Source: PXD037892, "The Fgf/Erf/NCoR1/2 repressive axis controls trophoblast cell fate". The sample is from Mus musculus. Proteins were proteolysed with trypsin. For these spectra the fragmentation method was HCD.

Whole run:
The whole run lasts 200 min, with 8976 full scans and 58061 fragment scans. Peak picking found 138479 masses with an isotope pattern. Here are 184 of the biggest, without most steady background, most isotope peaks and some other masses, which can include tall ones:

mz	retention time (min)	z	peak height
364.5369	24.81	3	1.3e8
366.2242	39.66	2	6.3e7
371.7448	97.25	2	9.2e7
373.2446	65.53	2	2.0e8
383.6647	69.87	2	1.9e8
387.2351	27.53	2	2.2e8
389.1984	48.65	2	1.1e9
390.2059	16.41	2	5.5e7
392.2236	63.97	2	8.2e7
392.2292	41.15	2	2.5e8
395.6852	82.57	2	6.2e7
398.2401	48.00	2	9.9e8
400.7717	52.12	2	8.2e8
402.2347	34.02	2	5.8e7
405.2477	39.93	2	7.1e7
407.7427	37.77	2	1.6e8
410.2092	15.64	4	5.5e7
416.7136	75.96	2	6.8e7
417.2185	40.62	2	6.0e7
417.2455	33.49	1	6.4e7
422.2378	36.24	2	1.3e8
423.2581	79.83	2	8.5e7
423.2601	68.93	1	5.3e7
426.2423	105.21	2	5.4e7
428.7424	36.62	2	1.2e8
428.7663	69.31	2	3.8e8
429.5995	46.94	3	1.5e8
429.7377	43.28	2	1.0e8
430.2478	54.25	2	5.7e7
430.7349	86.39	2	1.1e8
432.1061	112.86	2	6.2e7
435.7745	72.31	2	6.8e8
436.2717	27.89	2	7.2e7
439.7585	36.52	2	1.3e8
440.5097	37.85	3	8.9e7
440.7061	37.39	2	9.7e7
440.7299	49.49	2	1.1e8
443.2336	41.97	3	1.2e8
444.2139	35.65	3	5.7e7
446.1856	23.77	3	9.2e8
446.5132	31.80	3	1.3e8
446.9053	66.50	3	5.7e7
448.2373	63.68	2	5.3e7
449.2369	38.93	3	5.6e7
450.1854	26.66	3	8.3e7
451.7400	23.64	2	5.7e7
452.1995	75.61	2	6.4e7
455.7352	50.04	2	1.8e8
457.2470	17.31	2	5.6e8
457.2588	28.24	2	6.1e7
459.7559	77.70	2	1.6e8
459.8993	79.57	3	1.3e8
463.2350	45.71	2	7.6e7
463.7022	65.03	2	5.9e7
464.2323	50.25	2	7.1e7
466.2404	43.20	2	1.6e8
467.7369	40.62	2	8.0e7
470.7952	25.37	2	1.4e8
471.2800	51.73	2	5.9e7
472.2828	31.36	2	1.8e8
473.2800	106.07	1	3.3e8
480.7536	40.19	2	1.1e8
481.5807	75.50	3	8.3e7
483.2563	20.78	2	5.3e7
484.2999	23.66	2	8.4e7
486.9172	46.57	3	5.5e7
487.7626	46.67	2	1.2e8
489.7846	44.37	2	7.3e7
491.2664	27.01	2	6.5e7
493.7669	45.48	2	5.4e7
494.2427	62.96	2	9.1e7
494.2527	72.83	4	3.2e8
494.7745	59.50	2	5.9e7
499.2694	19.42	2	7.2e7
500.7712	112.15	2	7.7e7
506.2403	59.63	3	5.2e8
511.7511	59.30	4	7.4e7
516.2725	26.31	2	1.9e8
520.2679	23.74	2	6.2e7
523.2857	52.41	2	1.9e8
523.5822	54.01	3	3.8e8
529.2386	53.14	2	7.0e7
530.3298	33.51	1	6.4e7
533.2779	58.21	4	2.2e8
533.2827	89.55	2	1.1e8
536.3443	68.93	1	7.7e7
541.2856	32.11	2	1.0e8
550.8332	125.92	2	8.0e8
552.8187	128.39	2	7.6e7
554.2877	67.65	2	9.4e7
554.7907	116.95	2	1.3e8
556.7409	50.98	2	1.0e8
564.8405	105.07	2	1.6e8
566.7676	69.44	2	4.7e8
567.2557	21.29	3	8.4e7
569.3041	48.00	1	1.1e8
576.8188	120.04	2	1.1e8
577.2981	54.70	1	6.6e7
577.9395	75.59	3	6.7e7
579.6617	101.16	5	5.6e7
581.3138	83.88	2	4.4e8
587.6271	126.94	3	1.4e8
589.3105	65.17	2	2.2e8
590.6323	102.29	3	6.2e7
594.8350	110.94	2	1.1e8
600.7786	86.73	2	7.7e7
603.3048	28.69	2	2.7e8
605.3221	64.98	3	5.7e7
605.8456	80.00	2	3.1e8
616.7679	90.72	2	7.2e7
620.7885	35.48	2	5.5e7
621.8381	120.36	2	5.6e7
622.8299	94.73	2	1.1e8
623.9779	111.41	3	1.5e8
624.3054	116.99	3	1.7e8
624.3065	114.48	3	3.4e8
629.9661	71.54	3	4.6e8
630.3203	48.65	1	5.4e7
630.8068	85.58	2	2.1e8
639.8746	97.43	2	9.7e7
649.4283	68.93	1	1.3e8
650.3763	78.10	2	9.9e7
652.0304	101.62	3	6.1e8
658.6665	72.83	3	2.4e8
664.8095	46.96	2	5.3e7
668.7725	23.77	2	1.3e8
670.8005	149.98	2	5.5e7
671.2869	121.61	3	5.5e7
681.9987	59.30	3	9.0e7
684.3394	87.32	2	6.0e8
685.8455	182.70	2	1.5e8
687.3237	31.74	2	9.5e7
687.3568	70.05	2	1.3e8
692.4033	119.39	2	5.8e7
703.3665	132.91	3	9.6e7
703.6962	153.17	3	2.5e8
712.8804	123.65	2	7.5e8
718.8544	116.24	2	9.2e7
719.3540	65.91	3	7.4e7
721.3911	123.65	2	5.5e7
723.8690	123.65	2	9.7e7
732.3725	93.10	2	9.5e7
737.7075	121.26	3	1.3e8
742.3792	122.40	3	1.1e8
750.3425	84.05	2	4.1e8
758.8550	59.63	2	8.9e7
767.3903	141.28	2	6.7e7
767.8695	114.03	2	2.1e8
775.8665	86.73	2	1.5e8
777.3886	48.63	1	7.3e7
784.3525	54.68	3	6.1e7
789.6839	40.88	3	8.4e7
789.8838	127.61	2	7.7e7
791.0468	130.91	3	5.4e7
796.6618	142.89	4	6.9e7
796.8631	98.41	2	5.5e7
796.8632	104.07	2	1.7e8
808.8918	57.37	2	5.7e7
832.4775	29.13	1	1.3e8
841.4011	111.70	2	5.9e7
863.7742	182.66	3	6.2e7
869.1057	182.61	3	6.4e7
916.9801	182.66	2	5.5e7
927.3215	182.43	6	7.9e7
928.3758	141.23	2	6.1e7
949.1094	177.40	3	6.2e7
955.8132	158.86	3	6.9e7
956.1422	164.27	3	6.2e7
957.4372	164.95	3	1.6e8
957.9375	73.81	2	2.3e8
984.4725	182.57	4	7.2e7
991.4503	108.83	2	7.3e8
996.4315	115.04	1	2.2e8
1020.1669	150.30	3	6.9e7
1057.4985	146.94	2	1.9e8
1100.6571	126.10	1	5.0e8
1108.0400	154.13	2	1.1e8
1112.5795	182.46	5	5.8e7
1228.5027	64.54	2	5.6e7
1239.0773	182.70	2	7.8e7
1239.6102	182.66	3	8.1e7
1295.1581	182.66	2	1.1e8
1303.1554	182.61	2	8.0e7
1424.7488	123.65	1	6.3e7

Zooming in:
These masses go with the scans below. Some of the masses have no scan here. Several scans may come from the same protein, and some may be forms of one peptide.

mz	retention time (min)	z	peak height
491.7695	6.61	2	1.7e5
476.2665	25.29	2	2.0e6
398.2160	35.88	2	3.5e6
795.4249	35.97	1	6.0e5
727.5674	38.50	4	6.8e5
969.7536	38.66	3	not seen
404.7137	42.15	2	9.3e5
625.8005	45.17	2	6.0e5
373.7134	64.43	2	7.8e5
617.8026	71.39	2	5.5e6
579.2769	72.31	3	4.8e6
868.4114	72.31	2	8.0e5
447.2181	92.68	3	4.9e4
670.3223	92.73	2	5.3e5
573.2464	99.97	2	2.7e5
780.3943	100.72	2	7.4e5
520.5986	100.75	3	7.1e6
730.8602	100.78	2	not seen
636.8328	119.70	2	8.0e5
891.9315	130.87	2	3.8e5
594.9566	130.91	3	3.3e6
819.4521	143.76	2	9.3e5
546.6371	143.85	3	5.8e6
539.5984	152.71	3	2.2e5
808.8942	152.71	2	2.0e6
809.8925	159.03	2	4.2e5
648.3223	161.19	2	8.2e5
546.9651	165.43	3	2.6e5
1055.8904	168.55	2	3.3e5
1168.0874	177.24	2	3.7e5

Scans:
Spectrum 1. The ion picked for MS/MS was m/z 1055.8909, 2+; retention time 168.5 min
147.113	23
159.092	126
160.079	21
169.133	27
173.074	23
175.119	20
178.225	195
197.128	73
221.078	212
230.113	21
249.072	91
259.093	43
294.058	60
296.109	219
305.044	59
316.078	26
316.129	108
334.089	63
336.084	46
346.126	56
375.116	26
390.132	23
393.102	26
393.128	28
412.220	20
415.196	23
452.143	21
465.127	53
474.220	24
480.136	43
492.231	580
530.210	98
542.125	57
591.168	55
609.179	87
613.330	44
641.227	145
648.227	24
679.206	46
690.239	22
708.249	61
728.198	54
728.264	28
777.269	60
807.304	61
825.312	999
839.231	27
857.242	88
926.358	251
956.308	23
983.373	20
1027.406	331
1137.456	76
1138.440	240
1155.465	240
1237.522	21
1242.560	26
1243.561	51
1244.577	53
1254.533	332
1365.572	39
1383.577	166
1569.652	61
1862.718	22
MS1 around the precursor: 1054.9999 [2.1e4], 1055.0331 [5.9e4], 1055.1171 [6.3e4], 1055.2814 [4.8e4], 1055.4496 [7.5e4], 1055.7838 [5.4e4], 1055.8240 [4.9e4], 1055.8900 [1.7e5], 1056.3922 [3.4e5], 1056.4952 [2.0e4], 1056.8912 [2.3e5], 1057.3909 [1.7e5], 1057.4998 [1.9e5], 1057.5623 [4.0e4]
Ion assignments:
y1 +K	147.113
y2 +C[Methylthio]	296.109
y4 +PV	492.231
y5 +C[Methylthio]	641.227
y6 +S	728.264
y7 +P	825.312
y8 +T	926.358
y9 +T	1027.406
y10 +Q	1155.465
y11 +V	1254.533
y12 +E	1383.577
y13 +W	1569.652
y16 +SGC[Methylthio]	1862.718
b2 +C[Methylthio]V	249.072
b4 +SG	393.128
b5 +C[Methylthio]	542.125
b6 +W	728.198
b7 +E	857.242
b8 +V	956.308
y4-H2O	474.220
y7-H2O	807.304
y10-H2O	1137.456
y10-NH3	1138.440
y12-H2O	1365.572
b4-H2O	375.116
b7-H2O	839.231
a2	221.078
int PV-CO	169.133
int PV	197.128
int QT	230.113
int SGC[Methylthio]	294.058
int PSC[Methylthio]-H2O	316.078
int WE	316.129
int PSC[Methylthio]	334.089
int C[Methylthio]W	336.084
int C[Methylthio]PV	346.126
int GC[Methylthio]W	393.102
int WEV	415.196
int C[Methylthio]WE	465.127
int SGC[Methylthio]W	480.136
int PSC[Methylthio]PV	530.210
int PSC[Methylthio]PVC[Methylthio]	679.206
immonium W	159.092
Suggested sequence: C[Methylthio]VSGC[Methylthio]WEVQTTPSC[Methylthio]PVC[Methylthio]K
Reliability: 0.99
Protein: E3 ubiquitin-protein ligase TRIM35 (Trim35, Q8C006)

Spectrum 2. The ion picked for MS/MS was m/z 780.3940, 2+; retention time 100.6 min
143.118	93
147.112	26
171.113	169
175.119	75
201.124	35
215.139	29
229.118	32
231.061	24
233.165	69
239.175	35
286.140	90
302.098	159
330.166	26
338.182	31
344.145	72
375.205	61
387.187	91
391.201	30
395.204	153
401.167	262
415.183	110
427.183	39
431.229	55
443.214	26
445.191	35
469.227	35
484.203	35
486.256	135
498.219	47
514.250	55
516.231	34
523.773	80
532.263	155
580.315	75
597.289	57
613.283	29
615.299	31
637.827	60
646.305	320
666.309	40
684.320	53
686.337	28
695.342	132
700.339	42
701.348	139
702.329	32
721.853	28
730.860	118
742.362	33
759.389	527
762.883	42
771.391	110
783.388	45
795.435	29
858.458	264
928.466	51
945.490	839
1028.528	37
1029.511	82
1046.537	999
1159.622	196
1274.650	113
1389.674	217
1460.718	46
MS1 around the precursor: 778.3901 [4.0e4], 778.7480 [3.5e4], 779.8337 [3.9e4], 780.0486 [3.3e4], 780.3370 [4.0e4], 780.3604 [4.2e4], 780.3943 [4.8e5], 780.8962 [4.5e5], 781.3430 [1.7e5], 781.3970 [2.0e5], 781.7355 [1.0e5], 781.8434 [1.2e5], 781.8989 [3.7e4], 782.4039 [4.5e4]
Ion assignments:
y1 +R	175.119
y2 +Y	338.182
y3 +G	395.204
y4 +H	532.263
y5 +N	646.305
y6 +I	759.389
y7 +V	858.458
y8 +S	945.490
y9 +T	1046.537
y9^2+	523.773
y10 +L	1159.622
y10^2+	580.315
y11 +D	1274.650
y11^2+	637.827
y12 +D	1389.674
y12^2+	695.342
y13 +A	1460.718
y13^2+	730.860
b2 +VA	171.113
b3 +D	286.140
b4 +D	401.167
b5 +L	514.250
b6 +T	615.299
b7 +S	702.329
b10 +VIN	1028.528
y6-NH3	742.362
y8-NH3	928.466
y9-NH3	1029.511
y12-H2O^2+	686.337
y13-H2O^2+	721.853
b6-H2O	597.289
b7-H2O	684.320
b8-H2O	783.388
a2	143.118
a5	486.256
p-H2O^2+	771.391
int DL-CO	201.124
int LT	215.139
int DL	229.118
int DD	231.061
int ADD	302.098
int DLT	330.166
int DDL	344.145
int ADDL	415.183
int DDLT	445.191
Suggested sequence: VADDLTSVINHGYR
Reliability: 0.99
Protein: E3 ubiquitin-protein ligase TRIM35 (Trim35, Q8C006)

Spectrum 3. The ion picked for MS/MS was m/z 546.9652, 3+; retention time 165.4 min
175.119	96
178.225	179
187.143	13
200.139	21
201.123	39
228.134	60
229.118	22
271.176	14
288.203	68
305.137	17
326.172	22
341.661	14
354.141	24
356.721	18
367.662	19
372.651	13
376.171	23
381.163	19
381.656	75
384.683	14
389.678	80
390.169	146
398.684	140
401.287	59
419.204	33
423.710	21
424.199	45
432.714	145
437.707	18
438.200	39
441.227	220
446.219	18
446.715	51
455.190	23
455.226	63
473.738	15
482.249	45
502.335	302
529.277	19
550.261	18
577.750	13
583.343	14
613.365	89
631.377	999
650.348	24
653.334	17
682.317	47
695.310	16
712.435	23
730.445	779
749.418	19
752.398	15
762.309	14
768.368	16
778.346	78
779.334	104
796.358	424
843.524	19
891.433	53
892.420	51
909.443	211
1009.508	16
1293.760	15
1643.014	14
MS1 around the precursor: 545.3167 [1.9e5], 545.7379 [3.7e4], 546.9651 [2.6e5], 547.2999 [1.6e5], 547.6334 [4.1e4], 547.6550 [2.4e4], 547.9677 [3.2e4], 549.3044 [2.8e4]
Ion assignments:
y1 +R	175.119
y2 +L	288.203
y3 +L	401.287
y4 +T	502.335
y5 +E	631.377
y6 +V	730.445
y7 +L	843.524
b3 +TN[Deamidated]H	354.141
b4 +T	455.190
b6 +LN	682.317
b6^2+	341.661
b7 +N	796.358
b7^2+	398.684
b8 +L	909.443
b8^2+	455.226
y2-NH3	271.176
y5-H2O	613.365
y6-H2O	712.435
y6-H2O^2+	356.721
b5-H2O	550.261
b7-H2O	778.346
b7-NH3	779.334
b7-H2O^2+	389.678
b7-NH3^2+	390.169
b8-H2O	891.433
b8-NH3	892.420
b8-H2O^2+	446.219
b8-NH3^2+	446.715
a7	768.368
int LN-CO	200.139
int VE-CO	201.123
int LN	228.134
int VE	229.118
Suggested sequence: TN[Deamidated]HTLNNLVETLLR
Reliability: 0.95
Protein: E3 ubiquitin-protein ligase TRIM35 (Trim35, Q8C006)

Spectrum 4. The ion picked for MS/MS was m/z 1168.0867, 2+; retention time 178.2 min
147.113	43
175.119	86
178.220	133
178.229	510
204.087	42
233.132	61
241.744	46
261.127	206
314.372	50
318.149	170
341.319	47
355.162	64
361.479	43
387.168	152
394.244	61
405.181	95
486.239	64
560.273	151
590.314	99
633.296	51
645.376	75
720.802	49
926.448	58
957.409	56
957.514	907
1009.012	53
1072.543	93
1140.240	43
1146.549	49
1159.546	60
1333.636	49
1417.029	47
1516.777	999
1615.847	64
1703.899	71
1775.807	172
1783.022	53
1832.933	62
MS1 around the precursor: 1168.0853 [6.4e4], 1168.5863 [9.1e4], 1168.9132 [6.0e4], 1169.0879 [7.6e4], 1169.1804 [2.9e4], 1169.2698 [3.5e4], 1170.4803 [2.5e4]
Ion assignments:
y1 +K	147.113
y6	645.376
y9 +PNT	957.514
y10 +D	1072.543
y14	1516.777
y15 +V	1615.847
b2 +M[Oxidation]L	261.127
b3 +G	318.149
b4 +S	405.181
b6 +VE	633.296
b4-H2O	387.168
b5-H2O	486.239
a2	233.132
int PFSLD	560.273
Suggested sequence: M[Oxidation]LGSVESVPFSLDPNTAAGWLK
Reliability: 0.90
Protein: E3 ubiquitin-protein ligase TRIM35 (Trim35, Q8C006)

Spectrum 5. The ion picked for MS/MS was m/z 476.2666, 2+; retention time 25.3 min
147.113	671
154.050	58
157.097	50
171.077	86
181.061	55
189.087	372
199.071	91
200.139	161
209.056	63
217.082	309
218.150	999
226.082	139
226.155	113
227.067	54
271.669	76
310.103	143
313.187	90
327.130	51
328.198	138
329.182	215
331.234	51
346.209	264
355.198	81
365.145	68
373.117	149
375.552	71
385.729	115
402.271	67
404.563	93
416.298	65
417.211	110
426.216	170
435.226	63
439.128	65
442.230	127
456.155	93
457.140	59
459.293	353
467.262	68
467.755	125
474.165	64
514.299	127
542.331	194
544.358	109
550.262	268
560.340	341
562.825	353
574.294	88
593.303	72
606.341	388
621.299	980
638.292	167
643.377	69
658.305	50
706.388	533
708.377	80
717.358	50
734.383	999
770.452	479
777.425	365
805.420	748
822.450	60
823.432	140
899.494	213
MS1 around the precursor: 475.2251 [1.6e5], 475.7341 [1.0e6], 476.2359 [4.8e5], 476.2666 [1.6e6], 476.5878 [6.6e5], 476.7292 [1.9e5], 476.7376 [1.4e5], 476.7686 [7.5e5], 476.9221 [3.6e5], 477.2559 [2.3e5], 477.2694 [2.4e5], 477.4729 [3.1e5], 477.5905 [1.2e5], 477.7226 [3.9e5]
Ion assignments:
y1 +K	147.113
y2 +A	218.150
y3 +I	331.234
y4 +A	402.271
b4	550.262
b5 +A	621.299
b6 +I	734.383
b7 +A	805.420
y2-H2O	200.139
b6-NH3	717.358
a5	593.303
a6	706.388
a7	777.425
p-H2O^2+	467.262
p-NH3^2+	467.755
Suggested sequence: RTYEAIAK
Reliability: 0.98
Protein: E3 ubiquitin-protein ligase TRIM35 (Trim35, Q8C006)
Likely interfering peptide: SESPKEPEQLRK, 3+, precursor 476.59. Ions: b2 217.082, y3 416.298, y4 544.358, b6 658.305, y6 770.452, y7 899.494

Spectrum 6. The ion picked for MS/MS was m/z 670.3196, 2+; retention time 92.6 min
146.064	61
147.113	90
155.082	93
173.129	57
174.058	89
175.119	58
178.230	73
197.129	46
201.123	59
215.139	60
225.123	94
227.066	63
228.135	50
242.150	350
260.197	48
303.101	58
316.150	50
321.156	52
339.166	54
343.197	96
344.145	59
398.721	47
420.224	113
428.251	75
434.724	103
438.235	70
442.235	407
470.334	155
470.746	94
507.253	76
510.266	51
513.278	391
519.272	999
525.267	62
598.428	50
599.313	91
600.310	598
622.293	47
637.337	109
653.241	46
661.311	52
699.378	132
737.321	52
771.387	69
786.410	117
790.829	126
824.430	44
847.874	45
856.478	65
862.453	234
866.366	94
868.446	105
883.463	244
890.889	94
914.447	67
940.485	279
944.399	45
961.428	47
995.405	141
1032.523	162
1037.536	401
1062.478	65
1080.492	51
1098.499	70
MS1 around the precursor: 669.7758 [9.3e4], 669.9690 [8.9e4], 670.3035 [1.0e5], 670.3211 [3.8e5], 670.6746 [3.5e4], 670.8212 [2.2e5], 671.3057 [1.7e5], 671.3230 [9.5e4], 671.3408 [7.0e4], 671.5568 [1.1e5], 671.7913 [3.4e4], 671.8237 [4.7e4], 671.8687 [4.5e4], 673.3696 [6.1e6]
Ion assignments:
y1 +R	175.119
y5	513.278
y6 +S	600.310
y7 +V	699.378
y8 +S	786.410
y9 +P	883.463
y9^2+	442.235
y10 +G	940.485
y10^2+	470.746
y11 +P	1037.536
y11^2+	519.272
b1 +[Acetyl]-M	174.058
b2 +E	303.101
y11-H2O^2+	510.266
a1	146.064
p-H2O^2+	661.311
int PG	155.082
int PGPS	339.166
int PGPSV	438.235
int PGPSVS	525.267
Suggested sequence: [Acetyl]-MEPGPSVSPGPSR
Reliability: 0.99
Protein: E3 ubiquitin-protein ligase TRIM35 (Trim35, Q8C006)

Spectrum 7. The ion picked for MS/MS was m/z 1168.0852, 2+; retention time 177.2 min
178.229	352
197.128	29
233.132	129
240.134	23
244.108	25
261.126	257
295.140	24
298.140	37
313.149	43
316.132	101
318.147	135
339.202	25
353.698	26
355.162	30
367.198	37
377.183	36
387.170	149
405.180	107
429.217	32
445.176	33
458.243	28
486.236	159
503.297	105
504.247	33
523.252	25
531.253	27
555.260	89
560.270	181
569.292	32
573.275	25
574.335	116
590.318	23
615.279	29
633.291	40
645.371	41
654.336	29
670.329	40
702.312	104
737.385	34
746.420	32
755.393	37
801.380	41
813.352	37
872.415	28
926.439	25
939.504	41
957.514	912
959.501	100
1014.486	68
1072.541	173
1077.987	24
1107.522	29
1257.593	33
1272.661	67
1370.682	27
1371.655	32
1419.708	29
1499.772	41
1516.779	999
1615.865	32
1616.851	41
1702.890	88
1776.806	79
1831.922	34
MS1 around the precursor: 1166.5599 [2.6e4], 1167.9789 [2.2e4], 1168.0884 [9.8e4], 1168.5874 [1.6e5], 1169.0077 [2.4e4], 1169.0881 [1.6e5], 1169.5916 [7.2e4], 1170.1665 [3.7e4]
The same precursor as scan 4. Shared peaks include scan 4's b2, b3, b4, b6, y6, y9, y10 and y14.
Ion assignments:
y4	503.297
y5 +A	574.335
y6 +A	645.371
y7 +T	746.420
y9 +PN	957.514
y10 +D	1072.541
y12 +SL	1272.661
y14 +PF	1516.779
y16 +SV	1702.890
y17 +E	1831.922
b2 +M[Oxidation]L	261.126
b3 +G	318.147
b4 +S	405.180
b5 +V	504.247
b6 +E	633.291
y9-H2O	939.504
b2-CH4SO	197.128
b4-H2O	387.170
b5-H2O	486.236
b6-CH4SO	569.292
b6-H2O	615.279
b7-H2O	702.312
b8-CH4SO	755.393
b8-H2O	801.380
a2	233.132
a4	377.183
int GW	244.108
int PNT-H2O	295.140
int PNT	313.149
int PFSLD	560.270
Suggested sequence: M[Oxidation]LGSVESVPFSLDPNTAAGWLK
Reliability: 0.99
Protein: E3 ubiquitin-protein ligase TRIM35 (Trim35, Q8C006)

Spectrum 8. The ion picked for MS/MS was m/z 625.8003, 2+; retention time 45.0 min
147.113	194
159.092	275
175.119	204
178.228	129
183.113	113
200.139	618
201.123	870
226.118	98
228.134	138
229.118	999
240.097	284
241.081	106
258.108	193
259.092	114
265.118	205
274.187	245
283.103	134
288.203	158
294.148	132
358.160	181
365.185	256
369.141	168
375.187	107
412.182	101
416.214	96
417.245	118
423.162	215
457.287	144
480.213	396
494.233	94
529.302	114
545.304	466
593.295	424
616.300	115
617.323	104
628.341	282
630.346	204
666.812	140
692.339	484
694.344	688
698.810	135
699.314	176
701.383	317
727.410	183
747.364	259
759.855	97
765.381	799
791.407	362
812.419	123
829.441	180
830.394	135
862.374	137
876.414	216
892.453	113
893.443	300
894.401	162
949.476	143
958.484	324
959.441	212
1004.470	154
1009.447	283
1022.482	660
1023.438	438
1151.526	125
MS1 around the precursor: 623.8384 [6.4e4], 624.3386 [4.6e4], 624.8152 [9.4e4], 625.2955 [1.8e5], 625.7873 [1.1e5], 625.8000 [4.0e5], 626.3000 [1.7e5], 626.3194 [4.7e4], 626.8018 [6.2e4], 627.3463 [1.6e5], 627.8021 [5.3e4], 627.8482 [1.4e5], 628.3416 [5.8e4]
Ion assignments:
y1 +K	147.113
y2 +M[Oxidation]	294.148
y3 +A	365.185
y4 +D	480.213
y5 +L	593.295
y6 +T	694.344
y7 +A	765.381
y8 +Q	893.443
y9 +E	1022.482
y10 +E	1151.526
b2 +VE	229.118
b3 +E	358.160
y4-CH4SO	416.214
y5-CH4SO	529.302
y6-CH4SO	630.346
y7-CH4SO	701.383
y7-H2O	747.364
y8-CH4SO	829.441
y8-NH3	876.414
y9-CH4SO	958.484
y9-H2O	1004.470
a2	201.123
int EQ-H2O	240.097
int EE-H2O	241.081
int EQ	258.108
int EE	259.092
Suggested sequence: VEEQATLDAM[Oxidation]K
Reliability: 0.99
Protein: E3 ubiquitin-protein ligase TRIM35 (Trim35, Q8C006)

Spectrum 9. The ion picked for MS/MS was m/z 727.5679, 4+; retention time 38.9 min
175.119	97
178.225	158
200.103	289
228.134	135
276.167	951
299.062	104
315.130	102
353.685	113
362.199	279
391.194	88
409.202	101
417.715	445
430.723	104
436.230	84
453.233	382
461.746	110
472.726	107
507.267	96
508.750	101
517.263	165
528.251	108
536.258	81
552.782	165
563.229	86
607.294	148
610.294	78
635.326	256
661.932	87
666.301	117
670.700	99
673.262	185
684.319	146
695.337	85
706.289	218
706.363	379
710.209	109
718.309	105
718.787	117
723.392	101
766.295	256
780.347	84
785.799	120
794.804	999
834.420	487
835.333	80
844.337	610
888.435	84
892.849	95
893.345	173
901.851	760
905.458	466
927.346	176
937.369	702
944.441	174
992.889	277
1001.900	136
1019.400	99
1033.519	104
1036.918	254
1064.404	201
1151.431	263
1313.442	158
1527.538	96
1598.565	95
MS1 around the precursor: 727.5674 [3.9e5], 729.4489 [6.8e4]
Ion assignments:
y1 +R	175.119
y2 +T	276.167
y3 +D	391.194
y4 +H	528.251
y7 +SC[Methylthio]Y	927.346
y8 +H	1064.404
y9 +S	1151.431
y11^2+ +GH	673.262
y13^2+ +GE	766.295
y14^2+ +G	794.804
y15^2+ +V	844.337
y15^3+	563.229
y16^2+ +D	901.851
y17^2+ +A	937.369
y19^2+ +AQ	1036.918
b2 +VQ	228.134
b4 +AH	436.230
b5 +A	507.267
b6 +Q	635.326
b7 +A	706.363
b7^2+	353.685
b8 +Q	834.420
b8^2+	417.715
b9 +A	905.458
b9^2+	453.233
b10 +Q	1033.519
b10^2+	517.263
b11^2+ +A	552.782
b12^2+ +D	610.294
y14-H2O^2+	785.799
y15-H2O^2+	835.333
y16-H2O^2+	892.849
y16-NH3^2+	893.345
y18-NH3^2+	992.889
b8-NH3^2+	409.202
b9-NH3	888.435
b10-NH3^2+	508.750
int QA	200.103
int QAD	315.130
Suggested sequence: VQAHAQAQAQADVGGEGHSHSC[Methylthio]YHDTR via the M+1 peak
Reliability: 0.99
Protein: E3 ubiquitin-protein ligase TRIM35 (Trim35, Q8C006)

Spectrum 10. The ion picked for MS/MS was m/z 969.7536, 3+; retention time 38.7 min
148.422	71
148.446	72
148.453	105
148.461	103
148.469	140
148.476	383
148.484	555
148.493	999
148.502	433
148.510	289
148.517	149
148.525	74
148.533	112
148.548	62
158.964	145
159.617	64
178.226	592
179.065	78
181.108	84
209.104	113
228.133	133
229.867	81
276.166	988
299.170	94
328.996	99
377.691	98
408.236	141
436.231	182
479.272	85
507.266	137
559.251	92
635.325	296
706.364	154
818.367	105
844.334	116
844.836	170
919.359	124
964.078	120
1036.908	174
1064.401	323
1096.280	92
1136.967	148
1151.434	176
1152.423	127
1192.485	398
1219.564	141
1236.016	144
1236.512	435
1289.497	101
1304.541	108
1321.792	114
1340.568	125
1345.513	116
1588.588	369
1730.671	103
Ion assignments:
y2 +TR	276.166
y8	1064.401
y9 +S	1151.434
y11 +GH	1345.513
y14 +GGE	1588.588
y15^2+ +V	844.334
y19^2+	1036.908
y23^2+	1236.016
y24^2+ +H	1304.541
b2 +VQ	228.133
b3 +A	299.170
b4 +H	436.231
b5 +A	507.266
b6 +Q	635.325
b7 +A	706.364
a4	408.236
a5	479.272
y15^2+ M+1	844.836
y23^2+ M+1	1236.512
Suggested sequence: VQAHAQAQAQADVGGEGHSHSC[Methylthio]YHDTR via the M+1 peak
Reliability: 0.99
Protein: E3 ubiquitin-protein ligase TRIM35 (Trim35, Q8C006)

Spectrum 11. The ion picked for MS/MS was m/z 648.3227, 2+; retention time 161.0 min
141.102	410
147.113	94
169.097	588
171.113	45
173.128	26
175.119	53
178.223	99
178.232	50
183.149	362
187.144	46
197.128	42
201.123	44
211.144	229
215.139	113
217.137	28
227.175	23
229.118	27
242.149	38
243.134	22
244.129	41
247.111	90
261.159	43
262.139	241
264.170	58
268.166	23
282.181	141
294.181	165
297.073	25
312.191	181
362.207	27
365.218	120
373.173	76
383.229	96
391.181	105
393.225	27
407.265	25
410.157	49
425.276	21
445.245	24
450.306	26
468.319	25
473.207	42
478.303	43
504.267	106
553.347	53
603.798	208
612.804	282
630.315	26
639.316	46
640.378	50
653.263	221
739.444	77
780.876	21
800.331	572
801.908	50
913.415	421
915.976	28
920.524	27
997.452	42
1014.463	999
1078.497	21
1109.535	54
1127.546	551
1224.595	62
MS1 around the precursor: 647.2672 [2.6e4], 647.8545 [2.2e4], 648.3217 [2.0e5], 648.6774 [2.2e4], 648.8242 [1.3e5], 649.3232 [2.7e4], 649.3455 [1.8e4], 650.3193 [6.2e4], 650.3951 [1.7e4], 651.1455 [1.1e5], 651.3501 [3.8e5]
Ion assignments:
y1 +K	147.113
y2 +D	262.139
y3 +E	391.181
y4 +L	504.267
y5 +C[Methylthio]	653.263
y6 +F	800.331
y7 +L	913.415
y8 +T	1014.463
y9 +L	1127.546
y10 +P	1224.595
y10^2+	612.804
b2 +AP	169.097
b3 +L	282.181
b4 +T	383.229
y2-H2O	244.129
y3-H2O	373.173
y9-H2O	1109.535
y10-H2O^2+	603.798
b3-H2O	264.170
b4-H2O	365.218
b5-H2O	478.303
a2	141.102
p-H2O^2+	639.316
int PL-CO	183.149
int LT-CO	187.144
int LT-H2O	197.128
int PL	211.144
int LT	215.139
int LE	243.134
int LF	261.159
int PLT-H2O	294.181
int FC[Methylthio]	297.073
int PLT	312.191
int TLF	362.207
int LFC[Methylthio]	410.157
int PLTL	425.276
Suggested sequence: APLTLFC[Methylthio]LEDK
Reliability: 0.99
Protein: E3 ubiquitin-protein ligase TRIM35 (Trim35, Q8C006)

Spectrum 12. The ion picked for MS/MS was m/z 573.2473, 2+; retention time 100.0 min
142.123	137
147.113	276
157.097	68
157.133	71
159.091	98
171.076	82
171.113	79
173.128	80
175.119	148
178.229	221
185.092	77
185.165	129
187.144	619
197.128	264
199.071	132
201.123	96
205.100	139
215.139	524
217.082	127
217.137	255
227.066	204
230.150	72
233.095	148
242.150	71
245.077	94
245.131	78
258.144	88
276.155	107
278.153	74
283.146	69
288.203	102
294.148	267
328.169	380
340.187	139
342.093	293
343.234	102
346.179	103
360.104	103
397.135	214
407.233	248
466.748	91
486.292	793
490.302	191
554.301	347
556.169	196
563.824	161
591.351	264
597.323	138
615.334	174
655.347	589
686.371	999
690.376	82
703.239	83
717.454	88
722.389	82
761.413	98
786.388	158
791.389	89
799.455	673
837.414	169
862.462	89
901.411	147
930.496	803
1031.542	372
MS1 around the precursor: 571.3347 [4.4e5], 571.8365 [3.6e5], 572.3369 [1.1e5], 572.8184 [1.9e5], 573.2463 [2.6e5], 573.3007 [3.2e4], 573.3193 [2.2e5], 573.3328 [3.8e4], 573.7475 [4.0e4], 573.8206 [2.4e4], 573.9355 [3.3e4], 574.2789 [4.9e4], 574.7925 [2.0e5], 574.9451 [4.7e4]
Ion assignments:
y1 +K	147.113
y2 +M[Oxidation]	294.148
y3 +L	407.233
y4 +F	554.301
y5 +T	655.347
y6 +M	786.388
y7 +D	901.411
b2 +ED	245.077
b3 +D	360.104
y2-CH4SO	230.150
y3-CH4SO	343.234
y4-CH4SO	490.302
y5-CH4SO	591.351
y6-CH4SO	722.389
y7-CH4SO	837.414
b2-H2O	227.066
b3-H2O	342.093
a2	217.082
Suggested sequence: EDDMTFLM[Oxidation]K
Reliability: 0.99
Protein: E3 ubiquitin-protein ligase TRIM35 (Trim35, Q8C006)

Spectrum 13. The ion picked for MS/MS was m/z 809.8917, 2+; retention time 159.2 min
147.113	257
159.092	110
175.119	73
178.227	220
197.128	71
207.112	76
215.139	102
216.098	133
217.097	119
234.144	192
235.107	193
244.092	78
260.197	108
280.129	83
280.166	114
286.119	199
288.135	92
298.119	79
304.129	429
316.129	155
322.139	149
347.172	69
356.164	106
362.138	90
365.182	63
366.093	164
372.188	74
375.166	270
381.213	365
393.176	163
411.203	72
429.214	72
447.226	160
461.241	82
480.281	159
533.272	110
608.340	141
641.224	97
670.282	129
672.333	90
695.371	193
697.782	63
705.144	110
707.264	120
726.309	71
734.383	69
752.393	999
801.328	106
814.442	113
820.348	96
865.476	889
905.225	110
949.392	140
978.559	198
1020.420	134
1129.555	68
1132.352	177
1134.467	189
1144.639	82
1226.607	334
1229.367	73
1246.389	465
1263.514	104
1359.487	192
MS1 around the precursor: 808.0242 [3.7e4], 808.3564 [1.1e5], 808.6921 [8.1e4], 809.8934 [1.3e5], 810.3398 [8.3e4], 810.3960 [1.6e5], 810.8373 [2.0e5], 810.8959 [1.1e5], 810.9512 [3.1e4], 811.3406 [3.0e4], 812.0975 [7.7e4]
Ion assignments:
y1 +K	147.113
y2 +S	234.144
y3 +F	381.213
y4 +V	480.281
y5 +Q	608.340
y6 +S	695.371
y7 +G	752.393
y8 +L	865.476
y9 +L	978.559
y10 +C[Trioxidation]	1129.555
y11 +P	1226.607
b2 +FS	235.107
b3 +S	322.139
b4 +A	393.176
b6 +PC[Trioxidation]	641.224
y7-H2O	734.383
b2-H2O	217.097
b3-H2O	304.129
b4-H2O	375.166
a2	207.112
a4	365.182
int SQ	216.098
int PC[Trioxidation]L	362.138
int GSQV	372.188
Suggested sequence: FSSAPC[Trioxidation]LLGSQVFSK
Reliability: 0.90
Protein: E3 ubiquitin-protein ligase TRIM35 (Trim35, Q8C006)

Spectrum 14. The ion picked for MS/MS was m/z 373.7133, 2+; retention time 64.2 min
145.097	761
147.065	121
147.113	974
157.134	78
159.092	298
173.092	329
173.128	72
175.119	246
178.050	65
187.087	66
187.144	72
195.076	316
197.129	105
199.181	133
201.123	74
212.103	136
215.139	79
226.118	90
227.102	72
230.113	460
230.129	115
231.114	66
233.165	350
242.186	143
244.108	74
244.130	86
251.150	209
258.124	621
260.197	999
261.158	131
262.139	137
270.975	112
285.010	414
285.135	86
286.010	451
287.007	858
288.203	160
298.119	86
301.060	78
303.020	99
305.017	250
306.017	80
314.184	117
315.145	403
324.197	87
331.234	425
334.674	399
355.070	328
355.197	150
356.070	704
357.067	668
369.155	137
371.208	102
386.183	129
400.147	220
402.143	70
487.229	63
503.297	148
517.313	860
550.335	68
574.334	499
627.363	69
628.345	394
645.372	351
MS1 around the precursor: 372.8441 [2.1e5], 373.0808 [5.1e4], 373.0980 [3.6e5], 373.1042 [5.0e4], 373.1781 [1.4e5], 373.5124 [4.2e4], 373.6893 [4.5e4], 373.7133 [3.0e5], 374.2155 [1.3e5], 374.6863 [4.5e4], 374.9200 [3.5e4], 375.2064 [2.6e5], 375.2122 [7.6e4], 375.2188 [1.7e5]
Against scan 7, the neutral mass is about 1588.74 Da lighter. The peaks in common include that scan's y4, y5 and y6.
Ion assignments:
y1 +K	147.113
y2 +L	260.197
y4 +GW	503.297
y5 +A	574.334
y6 +A	645.372
b2 +TA	173.092
b3 +A	244.130
b5 +GW	487.229
y2-H2O	242.186
y6-NH3	628.345
b3-H2O	226.118
a2	145.097
int AGW	315.145
int AAGW	386.183
immonium W	159.092
Suggested sequence: TAAGWLK
Reliability: 0.95
Protein: E3 ubiquitin-protein ligase TRIM35 (Trim35, Q8C006)

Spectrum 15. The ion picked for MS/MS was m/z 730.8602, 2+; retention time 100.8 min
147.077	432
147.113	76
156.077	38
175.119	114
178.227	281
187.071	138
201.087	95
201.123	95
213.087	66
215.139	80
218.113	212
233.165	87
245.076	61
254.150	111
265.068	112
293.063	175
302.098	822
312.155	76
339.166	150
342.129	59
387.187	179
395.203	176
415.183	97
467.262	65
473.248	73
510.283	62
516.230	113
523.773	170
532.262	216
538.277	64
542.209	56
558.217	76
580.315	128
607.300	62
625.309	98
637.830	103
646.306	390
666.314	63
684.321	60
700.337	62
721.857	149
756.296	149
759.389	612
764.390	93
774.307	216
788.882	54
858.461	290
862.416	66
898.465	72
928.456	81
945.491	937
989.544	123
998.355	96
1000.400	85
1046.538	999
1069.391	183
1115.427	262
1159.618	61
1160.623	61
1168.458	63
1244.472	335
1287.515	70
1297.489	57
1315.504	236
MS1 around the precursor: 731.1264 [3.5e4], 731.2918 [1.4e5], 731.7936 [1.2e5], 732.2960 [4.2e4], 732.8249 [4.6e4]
Compared with scan 2, this peptide measures about 99.07 Da lighter. Recurring here: scan 2's y6, y7, y8, y9, y9^2+, y10, y10^2+ and y11^2+. Shifted by that mass: scan 2's b3 to 187.071 (b2 here), b4 to 302.098 (b3 here), b5 to 415.183 (b4 here), b6 to 516.230 (b5 here).
Ion assignments:
y1 +R	175.119
y3 +GY	395.203
y4 +H	532.262
y5 +N	646.306
y6 +I	759.389
y7 +V	858.461
y8 +S	945.491
y8^2+	473.248
y9 +T	1046.538
y9^2+	523.773
y10 +L	1159.618
y10^2+	580.315
y11^2+ +D	637.830
b2 +AD	187.071
b3 +D	302.098
b4 +L	415.183
b5 +T	516.230
y8-NH3	928.456
b7-H2O	684.321
a4	387.187
p-H2O^2+	721.857
int LT	215.139
y10 M+1	1160.623
Suggested sequence: ADDLTSVINHGYR
Reliability: 0.99
Protein: E3 ubiquitin-protein ligase TRIM35 (Trim35, Q8C006)

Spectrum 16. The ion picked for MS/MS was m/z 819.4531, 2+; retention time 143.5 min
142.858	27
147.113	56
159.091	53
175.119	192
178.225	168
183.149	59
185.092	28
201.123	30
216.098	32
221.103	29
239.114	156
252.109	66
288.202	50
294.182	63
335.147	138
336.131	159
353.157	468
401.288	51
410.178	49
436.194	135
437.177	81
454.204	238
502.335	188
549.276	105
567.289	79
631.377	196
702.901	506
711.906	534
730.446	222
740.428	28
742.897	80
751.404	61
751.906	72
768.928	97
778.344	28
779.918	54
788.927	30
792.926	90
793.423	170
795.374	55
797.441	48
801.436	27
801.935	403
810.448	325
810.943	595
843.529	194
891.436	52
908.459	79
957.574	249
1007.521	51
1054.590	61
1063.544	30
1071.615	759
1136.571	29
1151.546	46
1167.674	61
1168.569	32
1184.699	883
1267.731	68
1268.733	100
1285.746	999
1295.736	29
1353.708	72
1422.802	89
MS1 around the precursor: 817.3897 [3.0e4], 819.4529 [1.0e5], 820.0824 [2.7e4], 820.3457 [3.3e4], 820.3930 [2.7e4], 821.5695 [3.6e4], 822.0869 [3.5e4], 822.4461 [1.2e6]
Against scan 3, this peptide measures about 0.98 Da lighter. Recurring here: scan 3's y1, y2, y3, y4, y5, y6 and y7. Moved by the same mass: scan 3's b3 to 353.157, b4 to 454.204, b7 to 795.374, b8 to 908.459.
Ion assignments:
y1 +R	175.119
y2 +L	288.202
y3 +L	401.288
y4 +T	502.335
y5 +E	631.377
y6 +V	730.446
y7 +L	843.529
y8 +N	957.574
y9 +N	1071.615
y10 +L	1184.699
y11 +T	1285.746
y12 +H	1422.802
y12^2+	711.906
y13^2+ +N	768.928
b2 +TN	216.098
b3 +H	353.157
b4 +T	454.204
b5 +L	567.289
b7 +NN	795.374
b8 +L	908.459
b9 +V	1007.521
b10 +E	1136.571
y9-NH3	1054.590
y10-NH3	1167.674
y11-H2O	1267.731
y12-H2O^2+	702.901
b3-H2O	335.147
b3-NH3	336.131
b4-H2O	436.194
b4-NH3	437.177
b5-H2O	549.276
b7-NH3	778.344
b8-NH3	891.436
p-H2O^2+	810.448
p-NH3^2+	810.943
int HT-H2O	221.103
int HT	239.114
int NH	252.109
y11-H2O M+1	1268.733
Suggested sequence: TNHTLNNLVETLLR
Reliability: 0.99
Protein: E3 ubiquitin-protein ligase TRIM35 (Trim35, Q8C006)

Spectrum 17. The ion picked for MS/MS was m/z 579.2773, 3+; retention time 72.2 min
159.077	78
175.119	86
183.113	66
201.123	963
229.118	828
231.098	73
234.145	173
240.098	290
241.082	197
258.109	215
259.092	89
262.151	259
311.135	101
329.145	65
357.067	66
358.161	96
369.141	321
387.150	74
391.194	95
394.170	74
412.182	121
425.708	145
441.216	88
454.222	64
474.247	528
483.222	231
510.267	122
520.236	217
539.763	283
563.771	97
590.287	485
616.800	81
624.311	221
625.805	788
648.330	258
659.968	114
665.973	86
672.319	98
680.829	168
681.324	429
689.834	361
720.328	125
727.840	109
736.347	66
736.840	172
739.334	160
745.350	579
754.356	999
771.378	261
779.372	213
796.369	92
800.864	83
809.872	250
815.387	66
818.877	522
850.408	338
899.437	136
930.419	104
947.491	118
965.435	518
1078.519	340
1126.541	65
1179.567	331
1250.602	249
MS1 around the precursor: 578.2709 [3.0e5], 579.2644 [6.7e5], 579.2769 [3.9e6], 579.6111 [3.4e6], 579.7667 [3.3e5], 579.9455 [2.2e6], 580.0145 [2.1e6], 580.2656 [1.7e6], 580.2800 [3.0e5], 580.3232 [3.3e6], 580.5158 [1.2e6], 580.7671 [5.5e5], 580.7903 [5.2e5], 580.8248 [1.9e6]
Relative to scan 8, the neutral mass is about 485.22 Da heavier. Shared peaks include that scan's b2 and b3. Moved by the same mass: scan 8's y2 to 779.372 (y6 here), y3 to 850.408 (y7 here), y4 to 965.435 (y8 here), y5 to 1078.519 (y9 here), y6 to 1179.567 (y10 here).
Ion assignments:
y1 +R	175.119
y2 +S	262.151
y3 +E	391.194
y4 +E	520.236
y5 +K	648.330
y6 +M	779.372
y7 +A	850.408
y7^2+	425.708
y8 +D	965.435
y8^2+	483.222
y9 +L	1078.519
y9^2+	539.763
y10 +T	1179.567
y10^2+	590.287
y11 +A	1250.602
y11^2+	625.805
y12^2+ +Q	689.834
y13^2+ +E	754.356
y14^2+ +E	818.877
b2 +VE	229.118
b3 +E	358.161
y11-H2O^2+	616.800
y12-H2O^2+	680.829
y12-NH3^2+	681.324
y13-H2O^2+	745.350
y14-H2O^2+	809.872
a2	201.123
int EE-CO	231.098
int EQ-H2O	240.098
int EE-H2O	241.082
int EQ	258.109
int EE	259.092
int EQA-H2O	311.135
int EQA	329.145
int EEQ-H2O	369.141
int EEQ	387.150
Suggested sequence: VEEQATLDAMKEESR
Reliability: 0.99
Protein: E3 ubiquitin-protein ligase TRIM35 (Trim35, Q8C006)

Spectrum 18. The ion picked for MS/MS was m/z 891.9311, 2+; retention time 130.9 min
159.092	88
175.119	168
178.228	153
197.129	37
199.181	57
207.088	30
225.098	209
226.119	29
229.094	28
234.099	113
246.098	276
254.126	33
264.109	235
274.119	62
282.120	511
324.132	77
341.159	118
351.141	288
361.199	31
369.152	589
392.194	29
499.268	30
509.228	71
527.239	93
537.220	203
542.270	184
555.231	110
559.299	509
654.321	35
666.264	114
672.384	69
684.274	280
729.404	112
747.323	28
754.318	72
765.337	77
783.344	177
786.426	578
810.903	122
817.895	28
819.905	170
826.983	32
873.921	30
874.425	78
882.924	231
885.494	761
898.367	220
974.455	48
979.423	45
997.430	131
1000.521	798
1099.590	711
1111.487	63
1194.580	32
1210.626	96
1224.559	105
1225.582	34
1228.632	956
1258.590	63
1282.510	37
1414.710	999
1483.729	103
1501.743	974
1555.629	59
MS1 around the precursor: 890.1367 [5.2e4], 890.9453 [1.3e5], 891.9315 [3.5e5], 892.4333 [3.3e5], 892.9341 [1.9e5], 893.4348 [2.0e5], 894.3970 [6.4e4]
Ion assignments:
y1 +R	175.119
y2 +W	361.199
y4 +PT	559.299
y5 +L	672.384
y6 +G	729.404
y7 +G	786.426
y8 +V	885.494
y9 +D	1000.521
y10 +V	1099.590
y11 +E	1228.632
y12 +W	1414.710
y13 +S	1501.743
y14^2+ +H	819.905
b3 +GSH	282.120
b4 +S	369.152
b5 +W	555.231
b6 +E	684.274
b7 +V	783.344
b8 +D	898.367
b9 +V	997.430
b11 +GG	1111.487
b12 +L	1224.559
y4-NH3	542.270
y11-H2O	1210.626
y13-H2O	1483.729
y14-H2O^2+	810.903
b3-H2O	264.109
b4-H2O	351.141
b5-H2O	537.220
b6-H2O	666.264
b7-H2O	765.337
b9-H2O	979.423
a3	254.126
a4	341.159
a5	527.239
p-H2O^2+	882.924
int SH-H2O	207.088
int SH	225.098
int SW	274.119
immonium W	159.092
Suggested sequence: GSHSWEVDVGGLPTWR
Reliability: 0.99
Protein: E3 ubiquitin-protein ligase TRIM35 (Trim35, Q8C006)

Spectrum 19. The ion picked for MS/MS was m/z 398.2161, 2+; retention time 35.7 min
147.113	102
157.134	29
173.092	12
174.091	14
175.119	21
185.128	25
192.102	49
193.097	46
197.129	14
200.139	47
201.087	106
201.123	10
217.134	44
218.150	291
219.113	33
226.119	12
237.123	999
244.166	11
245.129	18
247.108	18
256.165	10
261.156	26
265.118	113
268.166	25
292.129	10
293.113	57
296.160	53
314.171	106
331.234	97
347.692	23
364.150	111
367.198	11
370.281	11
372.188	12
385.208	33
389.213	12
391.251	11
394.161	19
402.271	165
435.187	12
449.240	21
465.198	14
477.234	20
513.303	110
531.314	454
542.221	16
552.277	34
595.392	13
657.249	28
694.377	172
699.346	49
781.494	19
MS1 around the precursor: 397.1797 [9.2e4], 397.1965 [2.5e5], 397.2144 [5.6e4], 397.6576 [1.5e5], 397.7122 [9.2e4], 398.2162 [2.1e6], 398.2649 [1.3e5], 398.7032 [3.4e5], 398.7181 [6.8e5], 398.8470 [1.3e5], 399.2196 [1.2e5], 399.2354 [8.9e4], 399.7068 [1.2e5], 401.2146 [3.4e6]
Against scan 5, this peptide measures about 156.10 Da lighter. Shared peaks include that scan's y1, y2, y3 and y4. Moved by the same mass: scan 5's b4 to 394.161 (b3 here), b5 to 465.198 (b4 here).
Ion assignments:
y1 +K	147.113
y2 +A	218.150
y3 +I	331.234
y4 +A	402.271
y5 +E	531.314
y6 +Y	694.377
y6^2+	347.692
b2 +TY	265.118
b3 +E	394.161
b4 +A	465.198
y2-H2O	200.139
y2-NH3	201.123
y5-H2O	513.303
b2-H2O	247.108
a2	237.123
p-H2O^2+	389.213
int AI-CO	157.134
int EA-CO	173.092
int AI	185.128
int EA	201.087
int AIA	256.165
int YE	293.113
int EAI-H2O	296.160
int EAI	314.171
int YEA	364.150
int EAIA	385.208
int YEAI	477.234
Suggested sequence: TYEAIAK
Reliability: 0.99
Protein: E3 ubiquitin-protein ligase TRIM35 (Trim35, Q8C006)

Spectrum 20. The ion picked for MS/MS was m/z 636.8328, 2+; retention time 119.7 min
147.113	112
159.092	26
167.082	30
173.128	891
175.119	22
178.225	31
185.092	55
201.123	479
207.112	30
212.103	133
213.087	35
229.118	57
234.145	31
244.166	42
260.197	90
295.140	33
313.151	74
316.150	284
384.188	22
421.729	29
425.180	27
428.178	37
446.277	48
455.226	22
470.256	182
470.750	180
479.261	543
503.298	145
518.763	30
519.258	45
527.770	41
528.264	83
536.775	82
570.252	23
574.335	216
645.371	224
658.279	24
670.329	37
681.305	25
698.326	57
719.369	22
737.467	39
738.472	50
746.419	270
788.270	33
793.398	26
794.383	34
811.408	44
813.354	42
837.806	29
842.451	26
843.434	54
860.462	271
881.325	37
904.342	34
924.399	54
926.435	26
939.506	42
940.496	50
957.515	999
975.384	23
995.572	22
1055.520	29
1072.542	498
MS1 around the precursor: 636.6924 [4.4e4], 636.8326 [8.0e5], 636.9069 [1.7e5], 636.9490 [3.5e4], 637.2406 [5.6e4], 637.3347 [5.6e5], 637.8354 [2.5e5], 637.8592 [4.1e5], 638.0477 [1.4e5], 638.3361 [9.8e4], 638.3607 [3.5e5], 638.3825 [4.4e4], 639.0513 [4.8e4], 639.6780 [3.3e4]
Against scan 14, this peptide measures about 526.24 Da heavier. The peaks in common include that scan's y1, y2, y4, y5 and y6.
Ion assignments:
y1 +K	147.113
y2 +L	260.197
y3 +W	446.277
y4 +G	503.298
y5 +A	574.335
y6 +A	645.371
y7 +T	746.419
y8 +N	860.462
y9 +P	957.515
y9^2+	479.261
y10 +D	1072.542
y10^2+	536.775
b2 +SL	201.123
b3 +D	316.150
y8-H2O	842.451
y8-NH3	843.434
y8-H2O^2+	421.729
y9-H2O	939.506
y9-NH3	940.496
y9-H2O^2+	470.256
y9-NH3^2+	470.750
y10-NH3	1055.520
y10-H2O^2+	527.770
y10-NH3^2+	528.264
a2	173.128
int DP-CO	185.092
int PN	212.103
int DP	213.087
int LD	229.118
int PNT-H2O	295.140
int PNT	313.151
int PNTA	384.188
int DPNT	428.178
int PNTAA	455.226
immonium W	159.092
Suggested sequence: SLDPNTAAGWLK
Reliability: 0.99
Protein: E3 ubiquitin-protein ligase TRIM35 (Trim35, Q8C006)

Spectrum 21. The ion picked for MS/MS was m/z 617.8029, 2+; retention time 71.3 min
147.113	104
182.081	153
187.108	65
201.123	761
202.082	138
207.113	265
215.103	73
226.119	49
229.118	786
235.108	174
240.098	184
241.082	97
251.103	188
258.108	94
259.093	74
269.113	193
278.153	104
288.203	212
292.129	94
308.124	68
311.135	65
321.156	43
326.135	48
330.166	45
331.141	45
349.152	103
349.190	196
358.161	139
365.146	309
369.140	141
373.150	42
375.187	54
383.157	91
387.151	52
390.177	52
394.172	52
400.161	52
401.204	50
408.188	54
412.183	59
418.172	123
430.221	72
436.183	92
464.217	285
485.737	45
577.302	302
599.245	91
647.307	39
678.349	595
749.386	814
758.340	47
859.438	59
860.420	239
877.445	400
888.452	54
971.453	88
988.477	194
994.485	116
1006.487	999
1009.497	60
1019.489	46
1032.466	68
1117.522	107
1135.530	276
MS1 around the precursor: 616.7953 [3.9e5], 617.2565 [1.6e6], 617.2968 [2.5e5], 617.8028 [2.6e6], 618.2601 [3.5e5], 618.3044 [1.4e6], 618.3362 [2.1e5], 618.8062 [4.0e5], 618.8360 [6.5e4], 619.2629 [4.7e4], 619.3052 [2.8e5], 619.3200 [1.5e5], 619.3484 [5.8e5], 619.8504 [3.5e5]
Against scan 8, the neutral mass is about 15.99 Da lighter. Shared peaks include scan 8's b2, b3 and y1. Moved by the same mass: that scan's y2 to 278.153, y3 to 349.190, y4 to 464.217, y5 to 577.302, y6 to 678.349.
Ion assignments:
y1 +K	147.113
y2 +M	278.153
y3 +A	349.190
y4 +D	464.217
y5 +L	577.302
y6 +T	678.349
y7 +A	749.386
y8 +Q	877.445
y9 +E	1006.487
y10 +E	1135.530
b2 +VE	229.118
b3 +E	358.161
y8-H2O	859.438
y8-NH3	860.420
y8-H2O^2+	430.221
y9-H2O	988.477
y10-H2O	1117.522
a2	201.123
a3	330.166
int EQ-H2O	240.098
int EE-H2O	241.082
int EQ	258.108
int EE	259.093
int EEQ-H2O	369.140
int EEQ	387.151
int ATLD	401.204
Suggested sequence: VEEQATLDAMK
Reliability: 0.99
Protein: E3 ubiquitin-protein ligase TRIM35 (Trim35, Q8C006)

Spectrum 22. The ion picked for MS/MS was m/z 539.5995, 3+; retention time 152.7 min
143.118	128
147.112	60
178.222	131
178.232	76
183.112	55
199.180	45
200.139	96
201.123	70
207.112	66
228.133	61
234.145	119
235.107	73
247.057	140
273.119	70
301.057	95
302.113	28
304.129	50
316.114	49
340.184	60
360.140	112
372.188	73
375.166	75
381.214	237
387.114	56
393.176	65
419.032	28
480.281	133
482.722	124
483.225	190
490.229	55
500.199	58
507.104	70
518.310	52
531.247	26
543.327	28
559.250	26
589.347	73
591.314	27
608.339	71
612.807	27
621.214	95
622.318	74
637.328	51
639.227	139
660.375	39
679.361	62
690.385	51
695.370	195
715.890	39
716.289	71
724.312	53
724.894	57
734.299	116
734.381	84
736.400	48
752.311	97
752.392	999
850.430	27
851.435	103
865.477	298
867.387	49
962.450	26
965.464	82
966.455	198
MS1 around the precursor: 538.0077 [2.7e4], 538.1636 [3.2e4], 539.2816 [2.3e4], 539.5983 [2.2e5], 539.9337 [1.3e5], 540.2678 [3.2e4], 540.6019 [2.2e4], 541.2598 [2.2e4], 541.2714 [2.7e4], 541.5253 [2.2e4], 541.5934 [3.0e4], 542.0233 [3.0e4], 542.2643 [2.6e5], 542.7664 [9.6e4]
Relative to scan 13, this peptide measures about 1.99 Da lighter. Shared peaks include that scan's y1, y2, y3, y4, y5, y6, y7 and y8. Moved by the same mass: scan 13's b6 to 639.227.
Ion assignments:
y1 +K	147.112
y2 +S	234.145
y3 +F	381.214
y4 +V	480.281
y5 +Q	608.339
y6 +S	695.370
y7 +G	752.392
y8 +L	865.477
y11^2+ +PC[Methylthio]L	612.807
b2 +FS	235.107
b4 +SA	393.176
b5 +P	490.229
b6 +C[Methylthio]	639.227
b7 +L	752.311
y5-NH3	591.314
y7-H2O	734.381
b3-H2O	304.129
b4-H2O	375.166
b6-H2O	621.214
b7-H2O	734.299
a2	207.112
a7	724.312
int QV-CO	200.139
int QV	228.133
int PC[Methylthio]	247.057
int GSQ	273.119
int PC[Methylthio]L	360.140
int GSQV	372.188
Suggested sequence: FSSAPC[Methylthio]LLGSQVFSK
Reliability: 0.99
Protein: E3 ubiquitin-protein ligase TRIM35 (Trim35, Q8C006)

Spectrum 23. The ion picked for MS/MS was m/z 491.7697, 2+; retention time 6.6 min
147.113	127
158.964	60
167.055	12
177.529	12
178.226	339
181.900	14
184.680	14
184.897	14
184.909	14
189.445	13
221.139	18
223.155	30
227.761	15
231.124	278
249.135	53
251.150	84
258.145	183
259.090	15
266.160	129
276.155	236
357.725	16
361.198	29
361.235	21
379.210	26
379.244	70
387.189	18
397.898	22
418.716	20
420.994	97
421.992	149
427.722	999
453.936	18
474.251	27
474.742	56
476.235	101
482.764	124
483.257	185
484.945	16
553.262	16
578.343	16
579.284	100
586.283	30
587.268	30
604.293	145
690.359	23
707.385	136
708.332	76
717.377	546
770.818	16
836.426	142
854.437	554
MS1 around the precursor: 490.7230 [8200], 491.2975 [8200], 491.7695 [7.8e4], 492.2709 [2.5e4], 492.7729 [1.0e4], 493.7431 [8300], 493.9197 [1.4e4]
Ion assignments:
y1 +K	147.113
y2 +E	276.155
y4 +AE	476.235
y5 +Q	604.293
y6 +L	717.377
y7 +H	854.437
y7^2+	427.722
b2 +KH	266.160
b3 +L	379.244
b5 +QA	578.343
b6 +E	707.385
b7 +E	836.426
b7^2+	418.716
y2-H2O	258.145
y3-H2O	387.189
y5-H2O	586.283
y5-NH3	587.268
b2-NH3	249.135
b3-H2O	361.235
b6-NH3	690.359
p-H2O^2+	482.764
p-NH3^2+	483.257
int HL-CO	223.155
int HL	251.150
int EE	259.090
int HLQ	379.210
Suggested sequence: KHLQAEEK
Reliability: 0.99
Protein: E3 ubiquitin-protein ligase TRIM35 (Trim35, Q8C006)

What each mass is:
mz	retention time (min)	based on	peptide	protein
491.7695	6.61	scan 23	KHLQAEEK	Trim35
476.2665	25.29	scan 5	RTYEAIAK	Trim35
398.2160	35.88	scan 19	TYEAIAK	Trim35
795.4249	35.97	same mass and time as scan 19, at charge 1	TYEAIAK	Trim35
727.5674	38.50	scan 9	VQAHAQAQAQADVGGEGHSHSC[Methylthio]YHDTR via the M+1 peak	Trim35
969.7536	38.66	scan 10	VQAHAQAQAQADVGGEGHSHSC[Methylthio]YHDTR via the M+1 peak	Trim35
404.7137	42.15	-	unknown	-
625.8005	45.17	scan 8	VEEQATLDAM[Oxidation]K	Trim35
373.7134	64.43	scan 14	TAAGWLK	Trim35
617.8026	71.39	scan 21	VEEQATLDAMK	Trim35
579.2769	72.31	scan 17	VEEQATLDAMKEESR	Trim35
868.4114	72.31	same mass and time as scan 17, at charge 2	VEEQATLDAMKEESR	Trim35
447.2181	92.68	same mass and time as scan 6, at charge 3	[Acetyl]-MEPGPSVSPGPSR	Trim35
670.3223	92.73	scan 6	[Acetyl]-MEPGPSVSPGPSR	Trim35
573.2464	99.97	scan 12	EDDMTFLM[Oxidation]K	Trim35
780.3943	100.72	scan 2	VADDLTSVINHGYR	Trim35
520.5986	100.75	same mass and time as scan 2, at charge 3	VADDLTSVINHGYR	Trim35
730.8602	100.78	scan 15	ADDLTSVINHGYR	Trim35
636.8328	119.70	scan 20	SLDPNTAAGWLK	Trim35
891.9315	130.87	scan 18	GSHSWEVDVGGLPTWR	Trim35
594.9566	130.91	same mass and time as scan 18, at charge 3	GSHSWEVDVGGLPTWR	Trim35
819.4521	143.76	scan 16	TNHTLNNLVETLLR	Trim35
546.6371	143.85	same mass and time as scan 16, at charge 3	TNHTLNNLVETLLR	Trim35
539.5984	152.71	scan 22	FSSAPC[Methylthio]LLGSQVFSK	Trim35
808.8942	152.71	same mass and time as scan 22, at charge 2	FSSAPC[Methylthio]LLGSQVFSK	Trim35
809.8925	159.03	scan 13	FSSAPC[Trioxidation]LLGSQVFSK	Trim35
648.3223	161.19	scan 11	APLTLFC[Methylthio]LEDK	Trim35
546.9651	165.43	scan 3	TN[Deamidated]HTLNNLVETLLR	Trim35
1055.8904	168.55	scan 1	C[Methylthio]VSGC[Methylthio]WEVQTTPSC[Methylthio]PVC[Methylthio]K	Trim35
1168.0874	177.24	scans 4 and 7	M[Oxidation]LGSVESVPFSLDPNTAAGWLK	Trim35

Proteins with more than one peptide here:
- Scans 1, 2, 3, 4, 5, 6, 7, 8, 9, 10, 11, 12, 13, 14, 15, 16, 17, 18, 19, 20, 21, 22 and 23: 18 peptides of E3 ubiquitin-protein ligase TRIM35 (Trim35, Q8C006). These scans cover residues 1-13, 44-61, 71-84, 106-116, 167-174, 200-214, 216-223, 247-255, 295-330, 339-369 and 375-401 of its 501 residues.